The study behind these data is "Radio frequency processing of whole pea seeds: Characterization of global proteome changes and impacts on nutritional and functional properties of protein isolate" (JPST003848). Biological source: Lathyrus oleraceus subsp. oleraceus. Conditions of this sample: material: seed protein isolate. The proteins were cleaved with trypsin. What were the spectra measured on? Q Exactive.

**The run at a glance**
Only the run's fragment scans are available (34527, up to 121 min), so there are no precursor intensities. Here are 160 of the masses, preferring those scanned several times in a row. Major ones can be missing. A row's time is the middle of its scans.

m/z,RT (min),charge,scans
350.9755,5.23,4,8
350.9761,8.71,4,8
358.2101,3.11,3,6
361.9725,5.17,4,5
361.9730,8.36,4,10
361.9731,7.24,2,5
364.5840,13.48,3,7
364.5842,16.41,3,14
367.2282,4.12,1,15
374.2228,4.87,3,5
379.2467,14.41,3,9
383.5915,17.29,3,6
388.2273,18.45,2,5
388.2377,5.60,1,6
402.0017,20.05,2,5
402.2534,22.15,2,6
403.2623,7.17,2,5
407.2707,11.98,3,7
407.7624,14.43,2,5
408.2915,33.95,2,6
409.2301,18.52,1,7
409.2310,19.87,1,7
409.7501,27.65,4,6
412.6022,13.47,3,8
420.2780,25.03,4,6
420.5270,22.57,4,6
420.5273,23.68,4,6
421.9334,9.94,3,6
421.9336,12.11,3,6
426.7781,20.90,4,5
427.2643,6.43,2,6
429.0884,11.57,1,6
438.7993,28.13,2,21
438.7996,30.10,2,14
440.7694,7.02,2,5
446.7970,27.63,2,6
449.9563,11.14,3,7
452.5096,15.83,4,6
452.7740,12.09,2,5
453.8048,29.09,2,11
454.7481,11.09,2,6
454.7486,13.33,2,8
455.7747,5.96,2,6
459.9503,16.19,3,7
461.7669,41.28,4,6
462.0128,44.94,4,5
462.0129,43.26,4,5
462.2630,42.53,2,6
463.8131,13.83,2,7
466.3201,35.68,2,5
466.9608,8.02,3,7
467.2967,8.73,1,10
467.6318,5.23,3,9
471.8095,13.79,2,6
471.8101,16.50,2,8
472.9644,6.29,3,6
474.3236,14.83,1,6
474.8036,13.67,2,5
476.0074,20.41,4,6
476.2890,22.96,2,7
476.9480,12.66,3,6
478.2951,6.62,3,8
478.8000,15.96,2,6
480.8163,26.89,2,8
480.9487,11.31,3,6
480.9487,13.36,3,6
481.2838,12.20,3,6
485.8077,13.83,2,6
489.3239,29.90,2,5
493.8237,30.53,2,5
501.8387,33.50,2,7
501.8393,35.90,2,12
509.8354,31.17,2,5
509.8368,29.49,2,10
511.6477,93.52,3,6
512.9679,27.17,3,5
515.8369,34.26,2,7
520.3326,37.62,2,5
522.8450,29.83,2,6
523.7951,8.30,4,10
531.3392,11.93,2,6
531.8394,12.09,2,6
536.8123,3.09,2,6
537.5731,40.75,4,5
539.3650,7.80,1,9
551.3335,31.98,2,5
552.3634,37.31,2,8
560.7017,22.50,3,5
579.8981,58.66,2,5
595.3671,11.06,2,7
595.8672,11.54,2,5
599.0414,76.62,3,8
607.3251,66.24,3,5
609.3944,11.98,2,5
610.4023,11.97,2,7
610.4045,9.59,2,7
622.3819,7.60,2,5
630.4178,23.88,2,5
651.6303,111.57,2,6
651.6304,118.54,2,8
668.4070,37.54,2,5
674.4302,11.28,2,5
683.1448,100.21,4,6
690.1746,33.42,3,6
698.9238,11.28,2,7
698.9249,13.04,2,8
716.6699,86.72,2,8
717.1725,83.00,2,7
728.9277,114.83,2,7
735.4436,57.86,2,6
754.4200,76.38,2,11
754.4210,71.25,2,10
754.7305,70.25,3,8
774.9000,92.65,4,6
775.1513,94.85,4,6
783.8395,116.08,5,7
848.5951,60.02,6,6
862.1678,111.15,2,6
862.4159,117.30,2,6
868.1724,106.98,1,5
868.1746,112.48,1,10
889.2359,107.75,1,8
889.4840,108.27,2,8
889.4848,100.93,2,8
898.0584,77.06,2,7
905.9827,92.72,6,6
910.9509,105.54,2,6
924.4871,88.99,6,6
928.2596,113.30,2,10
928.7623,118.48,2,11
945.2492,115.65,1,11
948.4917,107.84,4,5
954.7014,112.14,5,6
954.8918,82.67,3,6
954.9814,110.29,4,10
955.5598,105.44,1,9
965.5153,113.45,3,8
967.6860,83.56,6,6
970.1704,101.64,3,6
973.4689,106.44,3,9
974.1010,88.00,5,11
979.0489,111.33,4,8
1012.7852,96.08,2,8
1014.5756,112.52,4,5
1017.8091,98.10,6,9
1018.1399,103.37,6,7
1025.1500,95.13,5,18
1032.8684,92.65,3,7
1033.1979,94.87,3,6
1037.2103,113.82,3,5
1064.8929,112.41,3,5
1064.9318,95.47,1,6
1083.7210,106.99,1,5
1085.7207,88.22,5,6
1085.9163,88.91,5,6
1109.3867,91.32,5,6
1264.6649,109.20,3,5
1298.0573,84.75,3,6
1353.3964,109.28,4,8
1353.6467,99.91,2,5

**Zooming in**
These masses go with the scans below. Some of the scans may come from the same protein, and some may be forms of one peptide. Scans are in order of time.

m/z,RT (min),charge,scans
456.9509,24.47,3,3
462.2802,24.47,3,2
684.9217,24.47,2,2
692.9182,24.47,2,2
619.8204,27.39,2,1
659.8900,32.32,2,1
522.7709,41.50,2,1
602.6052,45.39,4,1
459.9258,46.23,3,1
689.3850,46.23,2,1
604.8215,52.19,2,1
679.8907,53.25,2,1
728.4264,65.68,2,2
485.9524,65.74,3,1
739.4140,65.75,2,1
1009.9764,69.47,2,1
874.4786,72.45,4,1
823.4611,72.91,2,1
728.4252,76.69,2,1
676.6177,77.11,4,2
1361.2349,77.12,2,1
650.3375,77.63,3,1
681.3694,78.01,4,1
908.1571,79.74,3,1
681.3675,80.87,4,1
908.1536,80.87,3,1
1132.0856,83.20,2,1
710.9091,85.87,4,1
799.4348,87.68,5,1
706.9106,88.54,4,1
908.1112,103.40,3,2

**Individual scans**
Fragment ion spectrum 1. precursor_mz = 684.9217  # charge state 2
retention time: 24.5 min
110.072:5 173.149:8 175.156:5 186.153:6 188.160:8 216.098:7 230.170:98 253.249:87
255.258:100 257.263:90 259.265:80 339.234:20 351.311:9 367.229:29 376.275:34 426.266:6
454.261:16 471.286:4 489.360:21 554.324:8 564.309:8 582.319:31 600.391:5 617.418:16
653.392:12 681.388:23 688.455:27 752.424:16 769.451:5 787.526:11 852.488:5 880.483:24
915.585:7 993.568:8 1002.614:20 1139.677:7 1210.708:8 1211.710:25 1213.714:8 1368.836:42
Top hit: [TMT6plex]-HSQVAQIK[TMT6plex] 0.99
From: Cupin type-1 domain-containing protein (KIW84_063801, A0A9D4W9W0)
Fragment matches: 230.17 [tag ion], 1368.84 [prec], 376.28 [y1], 582.32 [b3], 367.23 [b1], 688.46 [y4], 880.48 [b6], 681.39 [b4], 489.36 [y2], 339.23 [a1], 1002.61 [y7], 454.26 [b2], 752.42 [b5], 617.42 [y3], 653.39 [a4], 787.53 [y5], 993.57 [b7], 554.32 [a3], 564.31 [b3-H2O], 915.59 [y6], 426.27 [a2], 852.49 [a6], 600.39 [y3-NH3], 110.07 [imm(H)]

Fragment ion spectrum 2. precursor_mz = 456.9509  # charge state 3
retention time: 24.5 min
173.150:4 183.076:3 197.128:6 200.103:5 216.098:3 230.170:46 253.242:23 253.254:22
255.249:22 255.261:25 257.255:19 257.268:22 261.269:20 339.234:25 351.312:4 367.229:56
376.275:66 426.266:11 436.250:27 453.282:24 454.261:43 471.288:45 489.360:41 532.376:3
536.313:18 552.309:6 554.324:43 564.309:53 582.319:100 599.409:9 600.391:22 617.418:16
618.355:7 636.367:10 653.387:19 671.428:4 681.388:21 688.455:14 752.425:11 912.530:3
Same neutral mass as scan 1, at another charge and at about the same time. Recurring here: that scan's b2, b3, b4, b5, y1, y2, y3 and y4.
Top hit: [TMT6plex]-HSQVAQIK[TMT6plex] 0.99
From: Cupin type-1 domain-containing protein (KIW84_063801, A0A9D4W9W0)
Fragment matches: 582.32 [b3], 376.28 [y1], 367.23 [b1], 564.31 [b3-H2O], 230.17 [tag ion], 454.26 [b2], 554.32 [a3], 489.36 [y2], 436.25 [b2-H2O], 339.23 [a1], 600.39 [y3-NH3], 681.39 [b4], 617.42 [y3], 688.46 [y4], 752.43 [b5], 426.27 [a2], 599.41 [y3-H2O], 200.10 [AQ internal], 671.43 [y4-NH3], 216.10 [SQ internal]

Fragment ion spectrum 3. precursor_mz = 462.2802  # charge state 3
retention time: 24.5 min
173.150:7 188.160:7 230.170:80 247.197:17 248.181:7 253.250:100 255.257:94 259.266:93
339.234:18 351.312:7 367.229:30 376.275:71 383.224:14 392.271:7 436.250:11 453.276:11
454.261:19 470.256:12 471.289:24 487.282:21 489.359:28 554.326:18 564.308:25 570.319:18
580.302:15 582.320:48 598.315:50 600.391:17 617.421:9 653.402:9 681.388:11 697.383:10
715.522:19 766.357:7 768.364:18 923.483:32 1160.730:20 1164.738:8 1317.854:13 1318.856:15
Top hit: [TMT6plex]-H[Oxidation]SQVAQIK[TMT6plex] 0.45 or other 0.55
From: Cupin type-1 domain-containing protein (KIW84_063801, A0A9D4W9W0), if the peptide is right
Fragment matches: 230.17 [tag ion], 376.28 [y1], 598.32 [b3], 489.36 [y2], 570.32 [a3], 600.39 [y3-NH3], 580.30 [b3-H2O], 383.22 [b1], 470.26 [b2], 697.38 [b4], 617.42 [y3]

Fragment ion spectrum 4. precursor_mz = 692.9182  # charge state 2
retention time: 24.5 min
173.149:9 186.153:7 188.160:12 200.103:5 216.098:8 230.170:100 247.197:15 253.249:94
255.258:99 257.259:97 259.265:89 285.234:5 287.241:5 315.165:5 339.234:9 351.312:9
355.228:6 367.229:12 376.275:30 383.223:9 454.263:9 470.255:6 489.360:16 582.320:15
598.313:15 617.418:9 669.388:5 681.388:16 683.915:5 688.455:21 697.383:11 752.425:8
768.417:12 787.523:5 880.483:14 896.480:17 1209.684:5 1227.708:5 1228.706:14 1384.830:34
Relative to scan 2, the neutral mass is about 15.99 Da heavier. The peaks in common include scan 2's y1, y2, y3 and y4. Shifted by that mass: that scan's b1 to 383.22, b2 to 470.26, b3 to 598.31, b4 to 697.38, b5 to 768.42.
Top hit: [TMT6plex]-H[Oxidation]SQVAQIK[TMT6plex] 0.70 or other 0.30
From: Cupin type-1 domain-containing protein (KIW84_063801, A0A9D4W9W0), if the peptide is right
Fragment matches: 230.17 [tag ion], 1384.83 [prec], 376.28 [y1], 688.46 [y4], 896.48 [b6], 489.36 [y2], 598.31 [b3], 768.42 [b5], 697.38 [b4], 617.42 [y3], 383.22 [b1], 470.26 [b2], 355.23 [a1], 669.39 [a4], 683.92 [prec-H2O++], 787.52 [y5]

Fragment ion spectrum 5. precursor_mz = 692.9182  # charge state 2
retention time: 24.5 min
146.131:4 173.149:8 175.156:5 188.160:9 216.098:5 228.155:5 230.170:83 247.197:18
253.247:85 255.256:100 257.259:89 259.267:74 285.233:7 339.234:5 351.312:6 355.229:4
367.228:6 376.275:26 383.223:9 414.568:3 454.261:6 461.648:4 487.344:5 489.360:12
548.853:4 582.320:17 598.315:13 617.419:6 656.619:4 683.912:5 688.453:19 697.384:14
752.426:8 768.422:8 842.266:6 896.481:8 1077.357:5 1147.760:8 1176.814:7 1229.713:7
Top hit: [TMT6plex]-H[Oxidation]SQVAQIK[TMT6plex] 0.40 or other 0.60
From: Cupin type-1 domain-containing protein (KIW84_063801, A0A9D4W9W0), if the peptide is right
Fragment matches: 230.17 [tag ion], 376.28 [y1], 688.45 [y4], 697.38 [b4], 598.32 [b3], 489.36 [y2], 383.22 [b1], 896.48 [b6], 768.42 [b5], 617.42 [y3], 683.91 [prec-H2O++], 355.23 [a1]

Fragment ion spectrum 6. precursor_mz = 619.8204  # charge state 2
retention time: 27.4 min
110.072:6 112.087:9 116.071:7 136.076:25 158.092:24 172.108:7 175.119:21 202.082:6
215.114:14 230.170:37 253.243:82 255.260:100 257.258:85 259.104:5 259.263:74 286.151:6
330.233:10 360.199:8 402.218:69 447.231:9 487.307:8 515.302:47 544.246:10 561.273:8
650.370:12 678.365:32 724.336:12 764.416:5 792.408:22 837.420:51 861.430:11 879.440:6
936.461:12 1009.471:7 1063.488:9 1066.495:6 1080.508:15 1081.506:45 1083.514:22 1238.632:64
Top hit: [TMT6plex]-GDLYNSGAGR 0.99
From: Cupin type-1 domain-containing protein (KIW84_063801, A0A9D4W9W0)
Fragment matches: 402.22 [b2], 1238.63 [prec], 837.42 [y8], 515.30 [b3], 230.17 [tag ion], 678.37 [b4], 136.08 [imm(Y)], 158.09 [y1-NH3], 792.41 [b5], 175.12 [y1], 215.11 [y2-NH3], 936.46 [b7], 724.34 [y7], 650.37 [a4], 861.43 [b6-H2O], 544.25 [y6-NH3], 112.09 [imm(R-NH3)], 447.23 [y5], 561.27 [y6], 487.31 [a3], 360.20 [y4], 879.44 [b6], 286.15 [y3-NH3], 764.42 [a5], 259.10 [NSG internal]

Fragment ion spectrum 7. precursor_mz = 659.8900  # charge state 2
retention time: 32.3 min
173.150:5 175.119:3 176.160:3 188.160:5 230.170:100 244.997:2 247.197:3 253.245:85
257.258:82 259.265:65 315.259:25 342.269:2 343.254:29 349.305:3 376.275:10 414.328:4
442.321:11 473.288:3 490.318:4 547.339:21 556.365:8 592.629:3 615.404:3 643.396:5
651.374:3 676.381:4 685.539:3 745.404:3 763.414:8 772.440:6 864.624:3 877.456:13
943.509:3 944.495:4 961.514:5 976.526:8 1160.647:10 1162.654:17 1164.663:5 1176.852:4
Top hit: [TMT6plex]-IVNSEGNK[TMT6plex] 0.99
From: Cupin type-1 domain-containing protein (KIW84_063801, A0A9D4W9W0)
Fragment matches: 230.17 [tag ion], 343.25 [b1], 315.26 [a1], 547.34 [y3], 877.46 [y6], 442.32 [b2], 376.28 [y1], 976.53 [y7], 763.41 [y5], 556.37 [b3], 772.44 [b5], 643.40 [b4], 414.33 [a2], 676.38 [y4], 490.32 [y2], 943.51 [b7], 615.40 [a4], 745.40 [y5-H2O], 473.29 [y2-NH3], 651.37 [prec-NH3++]

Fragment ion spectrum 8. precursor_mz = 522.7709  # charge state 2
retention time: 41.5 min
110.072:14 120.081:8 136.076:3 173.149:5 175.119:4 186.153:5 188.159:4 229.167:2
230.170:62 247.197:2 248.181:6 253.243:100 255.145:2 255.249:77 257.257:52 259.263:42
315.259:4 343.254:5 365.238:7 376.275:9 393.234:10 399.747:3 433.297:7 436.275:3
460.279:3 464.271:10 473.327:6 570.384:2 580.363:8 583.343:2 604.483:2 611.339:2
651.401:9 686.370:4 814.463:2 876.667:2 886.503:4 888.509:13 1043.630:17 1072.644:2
Top hit: unknown

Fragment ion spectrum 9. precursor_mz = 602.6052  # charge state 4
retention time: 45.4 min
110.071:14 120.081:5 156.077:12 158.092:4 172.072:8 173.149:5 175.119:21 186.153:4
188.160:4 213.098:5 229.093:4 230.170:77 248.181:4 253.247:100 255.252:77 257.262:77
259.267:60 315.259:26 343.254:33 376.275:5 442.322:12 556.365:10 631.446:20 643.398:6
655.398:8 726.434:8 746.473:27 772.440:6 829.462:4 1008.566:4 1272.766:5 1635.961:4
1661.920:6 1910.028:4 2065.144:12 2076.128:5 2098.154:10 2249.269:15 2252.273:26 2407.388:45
Against scan 7, this peptide measures about 1088.63 Da heavier. Shared peaks include scan 7's b1, b2, b3, b4 and b5. Moved by the same mass: scan 7's y3 to 1635.96 (y10 here), y7 to 2065.14 (y14 here).
Top hit: [TMT6plex]-IVNSEGNK[TMT6plex]VFDDK[TMT6plex]VR 0.99
From: Cupin type-1 domain-containing protein (KIW84_063801, A0A9D4W9W0)
Fragment matches: 230.17 [tag ion], 2407.39 [prec], 343.25 [b1], 746.47 [y4], 315.26 [a1], 175.12 [y1], 631.45 [y3], 2065.14 [y14], 442.32 [b2], 556.37 [b3], 643.40 [b4], 772.44 [b5], 1661.92 [b11], 120.08 [imm(F)], 1008.57 [y6], 1635.96 [y10], 158.09 [y1-NH3], 829.46 [b6]

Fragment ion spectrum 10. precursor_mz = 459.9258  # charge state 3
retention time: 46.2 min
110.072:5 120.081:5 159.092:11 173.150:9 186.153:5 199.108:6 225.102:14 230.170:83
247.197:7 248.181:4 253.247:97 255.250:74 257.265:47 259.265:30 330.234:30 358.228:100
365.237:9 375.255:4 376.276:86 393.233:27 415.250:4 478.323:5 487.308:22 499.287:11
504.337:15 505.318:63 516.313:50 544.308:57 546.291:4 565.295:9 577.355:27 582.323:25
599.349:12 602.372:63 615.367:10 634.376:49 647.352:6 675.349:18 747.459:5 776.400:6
Top hit: [TMT6plex]-QWMTPEK[TMT6plex] 0.99
From: Aldehyde dehydrogenase (KIW84_052623, A0A9D5AFH7)
Fragment matches: 358.23 [b1], 376.28 [y1], 230.17 [tag ion], 505.32 [y2], 602.37 [y3], 544.31 [b2], 516.31 [a2], 330.23 [a1], 487.31 [y2-H2O], 675.35 [b3], 159.09 [imm(W)], 647.35 [a3], 776.40 [b4], 199.11 [TP internal]

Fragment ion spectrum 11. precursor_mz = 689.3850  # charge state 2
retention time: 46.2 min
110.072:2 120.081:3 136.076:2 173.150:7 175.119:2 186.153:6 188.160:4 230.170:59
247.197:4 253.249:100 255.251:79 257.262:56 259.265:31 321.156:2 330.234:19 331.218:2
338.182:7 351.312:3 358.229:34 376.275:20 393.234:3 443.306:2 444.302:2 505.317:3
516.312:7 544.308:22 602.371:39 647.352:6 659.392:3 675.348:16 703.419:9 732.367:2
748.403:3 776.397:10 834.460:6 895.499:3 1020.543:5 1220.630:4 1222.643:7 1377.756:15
Same neutral mass as scan 10, in a different charge state and at about the same time. Recurring here: scan 10's b1, b2, b3, b4, y1, y2 and y3.
Top hit: [TMT6plex]-QWMTPEK[TMT6plex] 0.99
From: Aldehyde dehydrogenase (KIW84_052623, A0A9D5AFH7)
Fragment matches: 230.17 [tag ion], 602.37 [y3], 358.23 [b1], 544.31 [b2], 376.28 [y1], 330.23 [a1], 675.35 [b3], 1377.76 [prec], 776.40 [b4], 703.42 [y4], 516.31 [a2], 834.46 [y5], 647.35 [a3], 1020.54 [y6], 505.32 [y2], 748.40 [a4]

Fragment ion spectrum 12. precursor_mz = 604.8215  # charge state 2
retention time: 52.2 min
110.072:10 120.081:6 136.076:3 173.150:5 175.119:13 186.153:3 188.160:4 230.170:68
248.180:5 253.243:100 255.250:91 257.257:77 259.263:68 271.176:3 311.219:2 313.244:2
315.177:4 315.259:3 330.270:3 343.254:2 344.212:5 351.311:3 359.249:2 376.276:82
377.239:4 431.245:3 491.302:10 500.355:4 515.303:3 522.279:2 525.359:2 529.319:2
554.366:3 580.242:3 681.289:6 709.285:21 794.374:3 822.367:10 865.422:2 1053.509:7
Top hit: [+229.1629]-NSC[+45.9877]ELVLR 0.90
From: Aldehyde dehydrogenase (KIW84_052623, A0A9D5AFH7)
Fragment matches: 230.17 [tag ion], 709.29 [b4], 175.12 [y1], 822.37 [b5], 681.29 [a4], 344.21 [b1], 500.36 [y4], 431.25 [b2], 794.37 [a5], 271.18 [y2-NH3], 580.24 [b3], 865.42 [y7]

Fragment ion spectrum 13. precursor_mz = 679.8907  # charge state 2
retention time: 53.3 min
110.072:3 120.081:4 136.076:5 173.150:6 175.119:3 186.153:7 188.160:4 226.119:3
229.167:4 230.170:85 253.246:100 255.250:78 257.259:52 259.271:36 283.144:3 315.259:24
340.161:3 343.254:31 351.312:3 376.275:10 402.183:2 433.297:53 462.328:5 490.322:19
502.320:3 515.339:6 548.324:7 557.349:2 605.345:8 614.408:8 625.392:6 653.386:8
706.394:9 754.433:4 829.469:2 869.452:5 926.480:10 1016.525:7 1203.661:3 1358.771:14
Top hit: [TMT6plex]-IFYTGN[Deamidated]GK[TMT6plex] 0.99
From: Aldehyde dehydrogenase (KIW84_052623, A0A9D5AFH7)
Fragment matches: 230.17 [tag ion], 433.30 [y2], 343.25 [b1], 315.26 [a1], 490.32 [b2], 1358.77 [prec], 376.28 [y1], 926.48 [b6], 706.39 [y5], 653.39 [b3], 605.35 [y4], 1016.53 [y7], 548.32 [y3], 625.39 [a3], 462.33 [a2], 869.45 [y6], 136.08 [imm(Y)], 120.08 [imm(F)], 754.43 [b4]

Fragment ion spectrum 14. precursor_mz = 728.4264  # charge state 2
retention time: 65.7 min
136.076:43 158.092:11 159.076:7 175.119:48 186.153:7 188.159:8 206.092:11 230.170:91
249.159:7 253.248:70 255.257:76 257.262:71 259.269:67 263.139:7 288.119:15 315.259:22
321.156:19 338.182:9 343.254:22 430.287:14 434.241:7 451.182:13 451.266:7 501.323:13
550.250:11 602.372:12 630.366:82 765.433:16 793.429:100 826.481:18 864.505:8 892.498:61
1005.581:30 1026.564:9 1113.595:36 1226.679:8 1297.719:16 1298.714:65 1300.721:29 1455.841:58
Top hit: [TMT6plex]-LSAEYVLLYR 0.99
From: Cupin type-1 domain-containing protein (KIW84_063801, A0A9D4W9W0)
Fragment matches: 793.43 [b5], 230.17 [tag ion], 630.37 [b4], 892.50 [b6], 1455.84 [prec], 175.12 [y1], 136.08 [imm(Y)], 1113.60 [y9], 1005.58 [b7], 343.25 [b1], 315.26 [a1], 321.16 [y2-NH3], 826.48 [y6], 765.43 [a5], 288.12 [SAE internal], 430.29 [b2], 501.32 [b3], 451.18 [SAEY internal], 602.37 [a4], 158.09 [y1-NH3], 1026.56 [y8], 338.18 [y2], 864.51 [a6], 159.08 [SA internal], 263.14 [YV internal], 434.24 [y3-NH3], 451.27 [y3]

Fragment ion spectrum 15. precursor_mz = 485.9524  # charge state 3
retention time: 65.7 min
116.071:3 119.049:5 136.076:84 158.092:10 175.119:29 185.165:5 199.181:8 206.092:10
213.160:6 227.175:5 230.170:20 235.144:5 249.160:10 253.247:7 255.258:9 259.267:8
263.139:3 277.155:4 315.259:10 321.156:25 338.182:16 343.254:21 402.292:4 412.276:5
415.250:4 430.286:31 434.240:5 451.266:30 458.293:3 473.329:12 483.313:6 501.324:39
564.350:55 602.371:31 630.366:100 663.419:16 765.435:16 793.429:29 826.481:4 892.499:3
The same neutral mass as scan 14, at another charge and at about the same time. Recurring here: that scan's b3, b4, b5, b6, y1, y2, y3 and y6.
Top hit: [TMT6plex]-LSAEYVLLYR 0.99
From: Cupin type-1 domain-containing protein (KIW84_063801, A0A9D4W9W0)
Fragment matches: 630.37 [b4], 136.08 [imm(Y)], 564.35 [y4], 501.32 [b3], 430.29 [b2], 602.37 [a4], 451.27 [y3], 793.43 [b5], 175.12 [y1], 321.16 [y2-NH3], 343.25 [b1], 230.17 [tag ion], 338.18 [y2], 765.44 [a5], 663.42 [y5], 473.33 [a3], 249.16 [LY-CO internal], 315.26 [a1], 158.09 [y1-NH3], 199.18 [LL-CO internal], 213.16 [VL internal], 483.31 [b3-H2O], 235.14 [YV-CO internal], 434.24 [y3-NH3], 227.18 [LL internal], 412.28 [b2-H2O], 185.17 [VL-CO internal], 826.48 [y6], 277.16 [LY internal], 402.29 [a2], 892.50 [b6], 263.14 [YV internal]

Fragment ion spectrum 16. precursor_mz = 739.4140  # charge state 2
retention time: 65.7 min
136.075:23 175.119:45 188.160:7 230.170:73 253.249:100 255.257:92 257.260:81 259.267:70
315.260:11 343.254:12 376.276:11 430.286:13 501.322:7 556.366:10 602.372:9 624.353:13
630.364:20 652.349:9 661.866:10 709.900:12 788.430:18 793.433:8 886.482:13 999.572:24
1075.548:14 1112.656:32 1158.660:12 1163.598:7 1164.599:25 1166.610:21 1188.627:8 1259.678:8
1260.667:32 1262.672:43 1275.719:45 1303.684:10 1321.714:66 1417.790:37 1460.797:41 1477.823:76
Top hit: [TMT6plex]-LSAEYVLLYR with a sodium ion in place of a proton (+21.982 Da); the site is not settled 0.40 or other 0.60
From: Cupin type-1 domain-containing protein (KIW84_063801, A0A9D4W9W0), if the peptide is right
Fragment matches: 1477.82 [prec], 230.17 [tag ion], 175.12 [y1], 136.08 [imm(Y)], 624.35 [a4], 430.29 [b2], 343.25 [b1], 315.26 [a1], 652.35 [b4], 501.32 [b3]

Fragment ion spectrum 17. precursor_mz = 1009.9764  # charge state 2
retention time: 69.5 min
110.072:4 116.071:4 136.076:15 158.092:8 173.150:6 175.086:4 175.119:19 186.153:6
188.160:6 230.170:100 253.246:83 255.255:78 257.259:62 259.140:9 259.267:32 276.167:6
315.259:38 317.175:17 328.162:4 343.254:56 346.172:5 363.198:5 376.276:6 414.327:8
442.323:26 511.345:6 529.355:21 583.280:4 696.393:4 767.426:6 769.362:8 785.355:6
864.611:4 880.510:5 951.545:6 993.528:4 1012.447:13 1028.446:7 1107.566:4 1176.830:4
Top hit: [TMT6plex]-LVSWYDNEWGYSN[Deamidated]R 0.60 or other 0.40
From: Glyceraldehyde-3-phosphate dehydrogenase (KIW84_010293, A0A9D5BDK3), if the peptide is right
Fragment matches: 230.17 [tag ion], 343.25 [b1], 315.26 [a1], 442.32 [b2], 529.36 [b3], 175.12 [y1], 136.08 [imm(Y)], 414.33 [a2], 158.09 [y1-NH3], 511.35 [b3-H2O], 1107.57 [b7], 993.53 [b6]

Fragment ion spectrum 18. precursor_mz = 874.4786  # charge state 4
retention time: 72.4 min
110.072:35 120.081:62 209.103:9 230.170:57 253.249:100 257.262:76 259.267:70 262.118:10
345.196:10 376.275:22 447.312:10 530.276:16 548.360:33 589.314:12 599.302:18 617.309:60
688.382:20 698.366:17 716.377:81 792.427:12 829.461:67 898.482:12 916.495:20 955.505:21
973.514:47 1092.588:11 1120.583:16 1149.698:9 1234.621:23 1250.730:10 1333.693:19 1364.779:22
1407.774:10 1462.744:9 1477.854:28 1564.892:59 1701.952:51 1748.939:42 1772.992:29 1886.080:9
Top hit: [TMT6plex]-EGNSVLSGFNVEFLAHSLNTK[TMT6plex]EDTAK[TMT6plex] 0.99
From: Cupin type-1 domain-containing protein (KIW84_063801, A0A9D4W9W0)
Fragment matches: 716.38 [b5], 829.46 [b6], 120.08 [imm(F)], 617.31 [b4], 1564.89 [y10], 230.17 [tag ion], 1701.95 [y11], 973.51 [b8], 110.07 [imm(H)], 548.36 [y3], 1772.99 [y12], 1477.85 [y9], 1234.62 [b10], 1364.78 [y8], 376.28 [y1], 955.51 [b8-H2O], 688.38 [a5], 916.50 [b7], 1333.69 [b11], 599.30 [b4-H2O], 698.37 [b5-H2O], 1120.58 [b9], 530.28 [b3], 792.43 [y5], 589.31 [a4], 898.48 [b7-H2O], 1092.59 [a9], 1250.73 [y7], 262.12 [FN internal], 447.31 [y2], 1462.74 [b12], 1886.08 [y13], 209.10 [AH internal], 1149.70 [y6]

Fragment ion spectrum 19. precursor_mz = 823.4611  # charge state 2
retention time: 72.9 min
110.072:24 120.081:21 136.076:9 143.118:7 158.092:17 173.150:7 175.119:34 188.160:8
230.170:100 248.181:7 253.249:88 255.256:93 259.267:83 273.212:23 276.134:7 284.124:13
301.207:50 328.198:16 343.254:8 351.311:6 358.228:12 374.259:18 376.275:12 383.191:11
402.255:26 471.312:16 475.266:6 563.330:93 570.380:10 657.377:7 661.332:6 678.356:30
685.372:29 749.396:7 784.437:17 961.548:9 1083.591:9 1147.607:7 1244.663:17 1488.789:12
Top hit: [TMT6plex]-ATPGEVLAN[Deamidated]AFGLR 0.99
From: Cupin type-1 domain-containing protein (KIW84_063801, A0A9D4W9W0)
Fragment matches: 230.17 [tag ion], 563.33 [y5], 301.21 [b1], 175.12 [y1], 678.36 [y6], 685.37 [b5], 402.26 [b2], 273.21 [a1], 120.08 [imm(F)], 374.26 [a2], 784.44 [b6], 158.09 [y1-NH3], 1244.66 [y12], 471.31 [a3], 328.20 [y3-NH3], 284.12 [PGE internal], 383.19 [PGEV internal], 1083.59 [b9], 961.55 [y9], 276.13 [AFG internal], 657.38 [a5], 749.40 [y7], 1147.61 [y11], 475.27 [y4-NH3], 661.33 [y6-NH3]

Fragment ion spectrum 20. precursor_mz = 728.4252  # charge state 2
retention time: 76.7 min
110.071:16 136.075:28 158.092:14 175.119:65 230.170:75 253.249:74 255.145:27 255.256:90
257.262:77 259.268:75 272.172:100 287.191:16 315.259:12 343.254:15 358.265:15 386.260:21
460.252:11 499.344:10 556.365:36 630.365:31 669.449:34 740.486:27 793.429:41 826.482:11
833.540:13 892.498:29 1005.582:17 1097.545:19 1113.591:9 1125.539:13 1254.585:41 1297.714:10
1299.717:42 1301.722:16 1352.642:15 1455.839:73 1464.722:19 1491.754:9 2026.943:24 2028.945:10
Same neutral mass as scan 15, in a different charge state, but 11 min later. Recurring here: that scan's b1, b4, b5, b6, y1 and y6.
Top hit: [TMT6plex]-LSAEYVLLYR 0.99
From: Cupin type-1 domain-containing protein (KIW84_063801, A0A9D4W9W0)
Fragment matches: 230.17 [tag ion], 1455.84 [prec], 175.12 [y1], 793.43 [b5], 630.37 [b4], 892.50 [b6], 136.08 [imm(Y)], 1005.58 [b7], 343.25 [b1], 158.09 [y1-NH3], 315.26 [a1], 826.48 [y6], 1113.59 [y9]

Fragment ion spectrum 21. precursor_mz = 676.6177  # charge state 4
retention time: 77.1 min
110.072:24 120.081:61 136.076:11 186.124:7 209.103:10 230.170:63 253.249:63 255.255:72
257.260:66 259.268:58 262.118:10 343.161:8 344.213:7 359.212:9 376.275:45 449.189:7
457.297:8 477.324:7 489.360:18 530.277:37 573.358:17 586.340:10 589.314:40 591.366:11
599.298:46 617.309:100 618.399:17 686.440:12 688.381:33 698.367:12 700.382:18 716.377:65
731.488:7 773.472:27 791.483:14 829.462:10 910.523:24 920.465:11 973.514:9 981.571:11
Top hit: unknown

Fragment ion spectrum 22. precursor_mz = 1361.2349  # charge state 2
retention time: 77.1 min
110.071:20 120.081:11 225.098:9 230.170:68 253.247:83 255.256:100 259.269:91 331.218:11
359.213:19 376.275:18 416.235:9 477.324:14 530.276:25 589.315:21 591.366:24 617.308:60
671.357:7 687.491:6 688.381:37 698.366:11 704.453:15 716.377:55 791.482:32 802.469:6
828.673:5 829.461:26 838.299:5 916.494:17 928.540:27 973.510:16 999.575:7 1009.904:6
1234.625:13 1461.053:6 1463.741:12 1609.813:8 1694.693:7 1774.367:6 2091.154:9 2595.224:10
Against scan 18, the neutral mass is about 773.43 Da lighter. Shared peaks include scan 18's b3, b4, b5, b6, b7, b8, b10 and y1. Shifted by that mass: that scan's y11 to 928.54 (y6 here), y12 to 999.58 (y7 here).
Top hit: [TMT6plex]-EGNSVLSGFNVEFLAHSLNTK[TMT6plex] 0.99
From: Cupin type-1 domain-containing protein (KIW84_063801, A0A9D4W9W0)
Fragment matches: 230.17 [tag ion], 617.31 [b4], 716.38 [b5], 688.38 [a5], 791.48 [y5], 928.54 [y6], 829.46 [b6], 530.28 [b3], 591.37 [y3], 589.32 [a4], 110.07 [imm(H)], 359.21 [b1], 376.28 [y1], 916.49 [b7], 973.51 [b8], 704.45 [y4], 477.32 [y2], 1234.63 [b10], 120.08 [imm(F)], 331.22 [a1], 698.37 [b5-H2O], 416.24 [b2], 225.10 [HS internal], 1609.81 [b13], 999.58 [y7]

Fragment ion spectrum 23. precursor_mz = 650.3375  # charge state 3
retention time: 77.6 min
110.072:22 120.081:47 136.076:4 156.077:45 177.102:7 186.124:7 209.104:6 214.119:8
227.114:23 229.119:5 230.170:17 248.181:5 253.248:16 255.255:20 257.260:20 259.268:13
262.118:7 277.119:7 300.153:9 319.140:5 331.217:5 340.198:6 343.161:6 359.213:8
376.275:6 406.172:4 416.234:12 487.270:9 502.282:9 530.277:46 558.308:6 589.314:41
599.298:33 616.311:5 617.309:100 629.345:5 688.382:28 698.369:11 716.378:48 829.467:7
Against scan 22, the neutral mass is about 772.46 Da lighter. Recurring here: that scan's b1, b2, b3, b4, b5 and b6. Moved by the same mass: that scan's y6 to 156.08 (y1 here), y7 to 227.11 (y2 here).
Top hit: [TMT6plex]-EGNSVLSGFNVEFLAH 0.99
From: Cupin type-1 domain-containing protein (KIW84_063801, A0A9D4W9W0)
Fragment matches: 617.31 [b4], 716.38 [b5], 120.08 [imm(F)], 530.28 [b3], 156.08 [y1], 589.31 [a4], 599.30 [b4-H2O], 688.38 [a5], 227.11 [y2], 110.07 [imm(H)], 230.17 [tag ion], 416.23 [b2], 698.37 [b5-H2O], 487.27 [y4], 502.28 [a3], 359.21 [b1], 214.12 [NV internal], 262.12 [FN internal], 277.12 [EF internal], 186.12 [NV-CO internal], 829.47 [b6], 340.20 [y3], 343.16 [NVE internal], 209.10 [y2-H2O], 229.12 [VE internal], 319.14 [GFN internal], 616.31 [y5], 331.22 [a1], 406.17 [SGFN internal]

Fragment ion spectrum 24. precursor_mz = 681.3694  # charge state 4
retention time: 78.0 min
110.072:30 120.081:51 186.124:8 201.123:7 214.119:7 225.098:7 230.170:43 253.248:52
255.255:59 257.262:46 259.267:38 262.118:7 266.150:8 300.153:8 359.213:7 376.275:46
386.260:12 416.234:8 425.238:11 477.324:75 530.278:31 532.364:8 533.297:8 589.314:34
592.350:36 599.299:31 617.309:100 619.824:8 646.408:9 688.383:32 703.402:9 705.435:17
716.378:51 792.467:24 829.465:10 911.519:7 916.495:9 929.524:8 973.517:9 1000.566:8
Against scan 22, this peptide measures about 0.99 Da heavier. Recurring here: that scan's b3, b4, b5, b6, b7, b8, y1 and y2. Shifted by that mass: scan 22's y3 to 592.35, y4 to 705.44, y5 to 792.47, y6 to 929.52, y7 to 1000.57.
Top hit: [TMT6plex]-EGNSVLSGFNVEFLAHSLN[Deamidated]TK[TMT6plex] 0.99
From: Cupin type-1 domain-containing protein (KIW84_063801, A0A9D4W9W0)
Fragment matches: 617.31 [b4], 477.32 [y2], 120.08 [imm(F)], 716.38 [b5], 376.28 [y1], 230.17 [tag ion], 592.35 [y3], 589.31 [a4], 688.38 [a5], 599.30 [b4-H2O], 530.28 [b3], 110.07 [imm(H)], 792.47 [y5], 705.44 [y4], 829.47 [b6], 973.52 [b8], 916.50 [b7], 1000.57 [y7], 186.12 [NV-CO internal], 416.23 [b2], 929.52 [y6], 359.21 [b1], 262.12 [FN internal], 911.52 [y6-H2O], 214.12 [NV internal], 225.10 [HS internal], 201.12 [LS internal]

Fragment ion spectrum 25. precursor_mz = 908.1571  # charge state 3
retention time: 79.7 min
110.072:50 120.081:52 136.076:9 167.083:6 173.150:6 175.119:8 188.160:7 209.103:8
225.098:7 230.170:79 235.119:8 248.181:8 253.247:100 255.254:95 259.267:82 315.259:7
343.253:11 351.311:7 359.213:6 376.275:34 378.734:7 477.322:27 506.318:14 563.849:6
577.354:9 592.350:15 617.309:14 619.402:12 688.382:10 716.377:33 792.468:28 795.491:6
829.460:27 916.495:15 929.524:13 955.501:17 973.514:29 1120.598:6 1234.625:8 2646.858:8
The same neutral mass as scan 24, in a different charge state, but 2 min later. The peaks in common include that scan's b6, b7, b8, y1, y2, y3, y5 and y6.
Top hit: [TMT6plex]-EGNSVLSGFNVEFLAHSLN[Deamidated]TK[TMT6plex] 0.99
From: Cupin type-1 domain-containing protein (KIW84_063801, A0A9D4W9W0)
Fragment matches: 230.17 [tag ion], 120.08 [imm(F)], 110.07 [imm(H)], 376.28 [y1], 716.38 [b5], 973.51 [b8], 792.47 [y5], 477.32 [y2], 829.46 [b6], 955.50 [b8-H2O], 916.50 [b7], 592.35 [y3], 617.31 [b4], 929.52 [y6], 688.38 [a5], 209.10 [AH internal], 1234.63 [b10], 225.10 [HS internal], 359.21 [b1]

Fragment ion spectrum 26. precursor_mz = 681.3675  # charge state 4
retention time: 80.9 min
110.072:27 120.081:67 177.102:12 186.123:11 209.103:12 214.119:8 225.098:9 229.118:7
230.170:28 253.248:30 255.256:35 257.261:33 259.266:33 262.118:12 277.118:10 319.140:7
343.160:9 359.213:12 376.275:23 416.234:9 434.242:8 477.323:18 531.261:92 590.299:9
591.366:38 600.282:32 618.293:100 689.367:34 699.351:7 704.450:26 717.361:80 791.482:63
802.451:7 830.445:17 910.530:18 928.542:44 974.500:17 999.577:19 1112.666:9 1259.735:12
Same precursor as scan 24, but 3 min later. A modification may sit on another residue here, which would move the fragments between the two sites. Shared peaks include scan 24's b1, b2, y1 and y2.
Top hit: [TMT6plex]-EGN[Deamidated]SVLSGFNVEFLAHSLNTK[TMT6plex] 0.99
From: Cupin type-1 domain-containing protein (KIW84_063801, A0A9D4W9W0)
Fragment matches: 618.29 [b4], 531.26 [b3], 717.36 [b5], 120.08 [imm(F)], 791.48 [y5], 928.54 [y6], 591.37 [y3], 689.37 [a5], 600.28 [b4-H2O], 230.17 [tag ion], 110.07 [imm(H)], 704.45 [y4], 376.28 [y1], 999.58 [y7], 910.53 [y6-H2O], 477.32 [y2], 974.50 [b8], 830.45 [b6], 1259.74 [y9], 262.12 [FN internal], 209.10 [AH internal], 359.21 [b1], 186.12 [NV-CO internal], 277.12 [EF internal], 225.10 [HS internal], 343.16 [NVE internal], 590.30 [a4], 1112.67 [y8], 416.23 [b2], 214.12 [NV internal], 229.12 [VE internal], 699.35 [b5-H2O], 802.45 [a6], 319.14 [GFN internal]

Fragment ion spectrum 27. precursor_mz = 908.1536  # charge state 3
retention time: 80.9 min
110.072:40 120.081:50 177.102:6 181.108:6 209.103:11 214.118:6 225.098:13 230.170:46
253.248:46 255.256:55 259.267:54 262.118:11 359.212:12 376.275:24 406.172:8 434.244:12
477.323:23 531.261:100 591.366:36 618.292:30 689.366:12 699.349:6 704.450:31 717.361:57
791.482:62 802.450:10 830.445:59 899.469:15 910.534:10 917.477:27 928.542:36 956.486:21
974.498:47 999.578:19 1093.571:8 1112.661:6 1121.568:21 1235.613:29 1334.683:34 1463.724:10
The same neutral mass as scan 26, at another charge and at about the same time. Recurring here: that scan's y1, y2, y3, y4, y5, y6, y7 and y8.
Top hit: [TMT6plex]-EGN[Deamidated]SVLSGFNVEFLAHSLNTK[TMT6plex] 0.98
From: Cupin type-1 domain-containing protein (KIW84_063801, A0A9D4W9W0)
Fragment matches: 531.26 [b3], 791.48 [y5], 830.45 [b6], 717.36 [b5], 120.08 [imm(F)], 974.50 [b8], 230.17 [tag ion], 110.07 [imm(H)], 591.37 [y3], 928.54 [y6], 1334.68 [b11], 704.45 [y4], 618.29 [b4], 1235.61 [b10], 917.48 [b7], 376.28 [y1], 477.32 [y2], 1121.57 [b9], 956.49 [b8-H2O], 999.58 [y7], 899.47 [b7-H2O], 225.10 [HS internal], 689.37 [a5], 359.21 [b1], 209.10 [AH internal], 262.12 [FN internal], 1463.72 [b12], 802.45 [a6], 910.53 [y6-H2O], 406.17 [SGFN internal], 1093.57 [a9], 699.35 [b5-H2O], 1112.66 [y8], 214.12 [NV internal], 181.11 [AH-CO internal]

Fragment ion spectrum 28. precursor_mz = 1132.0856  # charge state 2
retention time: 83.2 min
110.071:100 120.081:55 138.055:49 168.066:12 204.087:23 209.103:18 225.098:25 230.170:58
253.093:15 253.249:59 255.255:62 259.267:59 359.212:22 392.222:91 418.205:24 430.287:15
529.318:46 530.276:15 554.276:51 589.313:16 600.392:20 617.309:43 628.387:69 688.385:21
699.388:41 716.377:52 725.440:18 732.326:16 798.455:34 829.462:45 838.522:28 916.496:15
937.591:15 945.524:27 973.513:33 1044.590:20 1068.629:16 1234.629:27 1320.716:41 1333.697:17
Compared with scan 23, the neutral mass is about 314.17 Da heavier. Shared peaks include scan 23's b1, b3, b4, b5 and b6.
Top hit: [TMT6plex]-EGNSVLSGFNVEFLAHSLN 0.99
From: Cupin type-1 domain-containing protein (KIW84_063801, A0A9D4W9W0)
Fragment matches: 110.07 [imm(H)], 230.17 [tag ion], 120.08 [imm(F)], 716.38 [b5], 829.46 [b6], 617.31 [b4], 973.51 [b8], 945.52 [a8], 1234.63 [b10], 418.21 [GFNV internal], 359.21 [b1], 688.39 [a5], 1333.70 [b11], 589.31 [a4], 530.28 [b3], 916.50 [b7]

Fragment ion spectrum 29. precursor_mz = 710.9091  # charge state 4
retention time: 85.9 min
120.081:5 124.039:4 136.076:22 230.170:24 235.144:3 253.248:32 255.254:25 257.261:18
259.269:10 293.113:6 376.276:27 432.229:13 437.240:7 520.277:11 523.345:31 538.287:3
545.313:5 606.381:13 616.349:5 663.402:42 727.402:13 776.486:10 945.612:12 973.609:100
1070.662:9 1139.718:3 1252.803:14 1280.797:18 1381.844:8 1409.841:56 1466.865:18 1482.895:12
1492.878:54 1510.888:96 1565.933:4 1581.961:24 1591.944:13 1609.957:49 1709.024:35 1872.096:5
Top hit: [TMT6plex]-SDLAK[TMT6plex]PPLETVVYEIGM[Oxidation]FK[TMT6plex] 0.99
From: Aldehyde dehydrogenase (KIW84_052623, A0A9D5AFH7)
Fragment matches: 973.61 [b5], 1510.89 [b10], 1409.84 [b9], 1492.88 [b10-H2O], 1609.96 [b11], 663.40 [y4-CH4SO], 1709.02 [b12], 523.35 [y2], 376.28 [y1], 1581.96 [a11], 230.17 [tag ion], 136.08 [imm(Y)], 1280.80 [b8], 1252.80 [a8], 606.38 [y3-CH4SO], 727.40 [y4], 432.23 [b2], 1591.94 [b11-H2O], 1482.90 [a10], 945.61 [a5], 776.49 [y5-CH4SO], 1070.66 [b6], 1381.84 [a9], 437.24 [PPLE internal], 293.11 [YE internal], 1872.10 [b13], 616.35 [b4], 545.31 [b3], 120.08 [imm(F)], 538.29 [PPLET internal]

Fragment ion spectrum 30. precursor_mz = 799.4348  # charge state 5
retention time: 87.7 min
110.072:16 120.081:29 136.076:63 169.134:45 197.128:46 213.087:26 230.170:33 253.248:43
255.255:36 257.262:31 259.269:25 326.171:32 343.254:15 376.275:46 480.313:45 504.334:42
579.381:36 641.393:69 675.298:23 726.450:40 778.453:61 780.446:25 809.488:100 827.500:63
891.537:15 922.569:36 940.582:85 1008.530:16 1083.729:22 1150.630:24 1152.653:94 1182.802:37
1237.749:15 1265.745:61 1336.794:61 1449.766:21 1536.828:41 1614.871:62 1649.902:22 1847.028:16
Top hit: no reliable match

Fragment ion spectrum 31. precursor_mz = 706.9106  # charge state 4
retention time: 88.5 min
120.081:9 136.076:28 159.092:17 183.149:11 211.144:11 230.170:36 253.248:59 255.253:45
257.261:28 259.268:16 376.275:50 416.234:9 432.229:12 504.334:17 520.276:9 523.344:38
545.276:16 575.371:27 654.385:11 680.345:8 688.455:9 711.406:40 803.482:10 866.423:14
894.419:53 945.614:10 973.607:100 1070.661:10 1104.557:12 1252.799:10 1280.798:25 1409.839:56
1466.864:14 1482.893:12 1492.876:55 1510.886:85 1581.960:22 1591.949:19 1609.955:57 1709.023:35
Compared with scan 29, the neutral mass is about 15.99 Da lighter. Recurring here: scan 29's b6, b8, b9, b10, b11, b12, y1 and y2. Shifted by that mass: that scan's y4 to 711.41.
Top hit: [TMT6plex]-SDLAK[TMT6plex]PPLETVVYEIGMFK[TMT6plex] 0.99
From: Aldehyde dehydrogenase (KIW84_052623, A0A9D5AFH7)
Fragment matches: 973.61 [b5], 1510.89 [b10], 1609.96 [b11], 1409.84 [b9], 1492.88 [b10-H2O], 376.28 [y1], 711.41 [y4], 523.34 [y2], 230.17 [tag ion], 1709.02 [b12], 136.08 [imm(Y)], 1280.80 [b8], 1581.96 [a11], 1591.95 [b11-H2O], 1482.89 [a10], 432.23 [b2], 211.14 [PL internal], 183.15 [PL-CO internal], 654.39 [y3], 1070.66 [b6], 945.61 [a5], 1252.80 [a8], 120.08 [imm(F)]

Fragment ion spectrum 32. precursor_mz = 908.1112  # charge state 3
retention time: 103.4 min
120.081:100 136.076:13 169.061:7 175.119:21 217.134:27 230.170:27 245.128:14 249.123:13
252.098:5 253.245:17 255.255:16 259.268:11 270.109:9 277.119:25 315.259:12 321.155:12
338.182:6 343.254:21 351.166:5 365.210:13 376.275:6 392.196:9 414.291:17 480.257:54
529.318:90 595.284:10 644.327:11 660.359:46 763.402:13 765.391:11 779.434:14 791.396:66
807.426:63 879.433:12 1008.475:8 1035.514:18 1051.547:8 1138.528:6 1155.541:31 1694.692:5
Top hit: no peptide assigned

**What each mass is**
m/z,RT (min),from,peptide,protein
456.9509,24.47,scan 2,[TMT6plex]-HSQVAQIK[TMT6plex],Cupin type-1 domain-containing protein (A0A9D4W9W0)
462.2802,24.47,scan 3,[TMT6plex]-H[Oxidation]SQVAQIK[TMT6plex] (only a guess),"Cupin type-1 domain-containing protein (A0A9D4W9W0), if the peptide is right"
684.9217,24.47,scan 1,[TMT6plex]-HSQVAQIK[TMT6plex],Cupin type-1 domain-containing protein (A0A9D4W9W0)
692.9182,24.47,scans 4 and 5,[TMT6plex]-H[Oxidation]SQVAQIK[TMT6plex] (uncertain),"Cupin type-1 domain-containing protein (A0A9D4W9W0), if the peptide is right"
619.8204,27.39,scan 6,[TMT6plex]-GDLYNSGAGR,Cupin type-1 domain-containing protein (A0A9D4W9W0)
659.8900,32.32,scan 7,[TMT6plex]-IVNSEGNK[TMT6plex],Cupin type-1 domain-containing protein (A0A9D4W9W0)
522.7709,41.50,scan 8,unknown,-
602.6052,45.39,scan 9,[TMT6plex]-IVNSEGNK[TMT6plex]VFDDK[TMT6plex]VR,Cupin type-1 domain-containing protein (A0A9D4W9W0)
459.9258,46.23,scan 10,[TMT6plex]-QWMTPEK[TMT6plex],Aldehyde dehydrogenase (A0A9D5AFH7)
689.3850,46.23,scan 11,[TMT6plex]-QWMTPEK[TMT6plex],Aldehyde dehydrogenase (A0A9D5AFH7)
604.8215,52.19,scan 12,[+229.1629]-NSC[+45.9877]ELVLR,Aldehyde dehydrogenase (A0A9D5AFH7)
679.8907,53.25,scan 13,[TMT6plex]-IFYTGN[Deamidated]GK[TMT6plex],Aldehyde dehydrogenase (A0A9D5AFH7)
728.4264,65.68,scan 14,[TMT6plex]-LSAEYVLLYR,Cupin type-1 domain-containing protein (A0A9D4W9W0)
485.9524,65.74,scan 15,[TMT6plex]-LSAEYVLLYR,Cupin type-1 domain-containing protein (A0A9D4W9W0)
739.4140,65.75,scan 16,"[TMT6plex]-LSAEYVLLYR plus a sodium ion in place of a proton (+21.982 Da), site not determined (only a guess)","Cupin type-1 domain-containing protein (A0A9D4W9W0), if the peptide is right"
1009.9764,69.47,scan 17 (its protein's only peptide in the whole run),[TMT6plex]-LVSWYDNEWGYSN[Deamidated]R (uncertain),"Glyceraldehyde-3-phosphate dehydrogenase (A0A9D5BDK3), if the peptide is right (rests on one peptide)"
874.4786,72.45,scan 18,[TMT6plex]-EGNSVLSGFNVEFLAHSLNTK[TMT6plex]EDTAK[TMT6plex],Cupin type-1 domain-containing protein (A0A9D4W9W0)
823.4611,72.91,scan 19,[TMT6plex]-ATPGEVLAN[Deamidated]AFGLR,Cupin type-1 domain-containing protein (A0A9D4W9W0)
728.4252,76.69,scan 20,[TMT6plex]-LSAEYVLLYR,Cupin type-1 domain-containing protein (A0A9D4W9W0)
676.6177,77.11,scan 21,unknown,-
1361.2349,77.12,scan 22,[TMT6plex]-EGNSVLSGFNVEFLAHSLNTK[TMT6plex],Cupin type-1 domain-containing protein (A0A9D4W9W0)
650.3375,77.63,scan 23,[TMT6plex]-EGNSVLSGFNVEFLAH,Cupin type-1 domain-containing protein (A0A9D4W9W0)
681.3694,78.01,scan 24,[TMT6plex]-EGNSVLSGFNVEFLAHSLN[Deamidated]TK[TMT6plex],Cupin type-1 domain-containing protein (A0A9D4W9W0)
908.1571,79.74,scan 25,[TMT6plex]-EGNSVLSGFNVEFLAHSLN[Deamidated]TK[TMT6plex],Cupin type-1 domain-containing protein (A0A9D4W9W0)
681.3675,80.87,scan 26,[TMT6plex]-EGN[Deamidated]SVLSGFNVEFLAHSLNTK[TMT6plex],Cupin type-1 domain-containing protein (A0A9D4W9W0)
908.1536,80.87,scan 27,[TMT6plex]-EGN[Deamidated]SVLSGFNVEFLAHSLNTK[TMT6plex],Cupin type-1 domain-containing protein (A0A9D4W9W0)
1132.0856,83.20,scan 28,[TMT6plex]-EGNSVLSGFNVEFLAHSLN,Cupin type-1 domain-containing protein (A0A9D4W9W0)
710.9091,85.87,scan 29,[TMT6plex]-SDLAK[TMT6plex]PPLETVVYEIGM[Oxidation]FK[TMT6plex],Aldehyde dehydrogenase (A0A9D5AFH7)
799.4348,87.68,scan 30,unknown,-
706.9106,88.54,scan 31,[TMT6plex]-SDLAK[TMT6plex]PPLETVVYEIGMFK[TMT6plex],Aldehyde dehydrogenase (A0A9D5AFH7)
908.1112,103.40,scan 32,unknown,-

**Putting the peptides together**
- Scans 1, 2, 6, 7, 9, 14, 15, 18, 19, 20, 22, 23, 24, 25, 26, 27 and 28: 10 peptides of Cupin type-1 domain-containing protein (KIW84_063801, A0A9D4W9W0). These scans cover residues 228-253, 410-419, 436-445, 472-486 and 531-552 of its 566 residues. Scans 3, 4, 5 and 16 may belong here too.
- Scans 10, 11, 12, 13, 29 and 31: 4 peptides of Aldehyde dehydrogenase (KIW84_052623, A0A9D5AFH7). These scans cover residues 54-80, 84-90 and 188-195 of its 480 residues.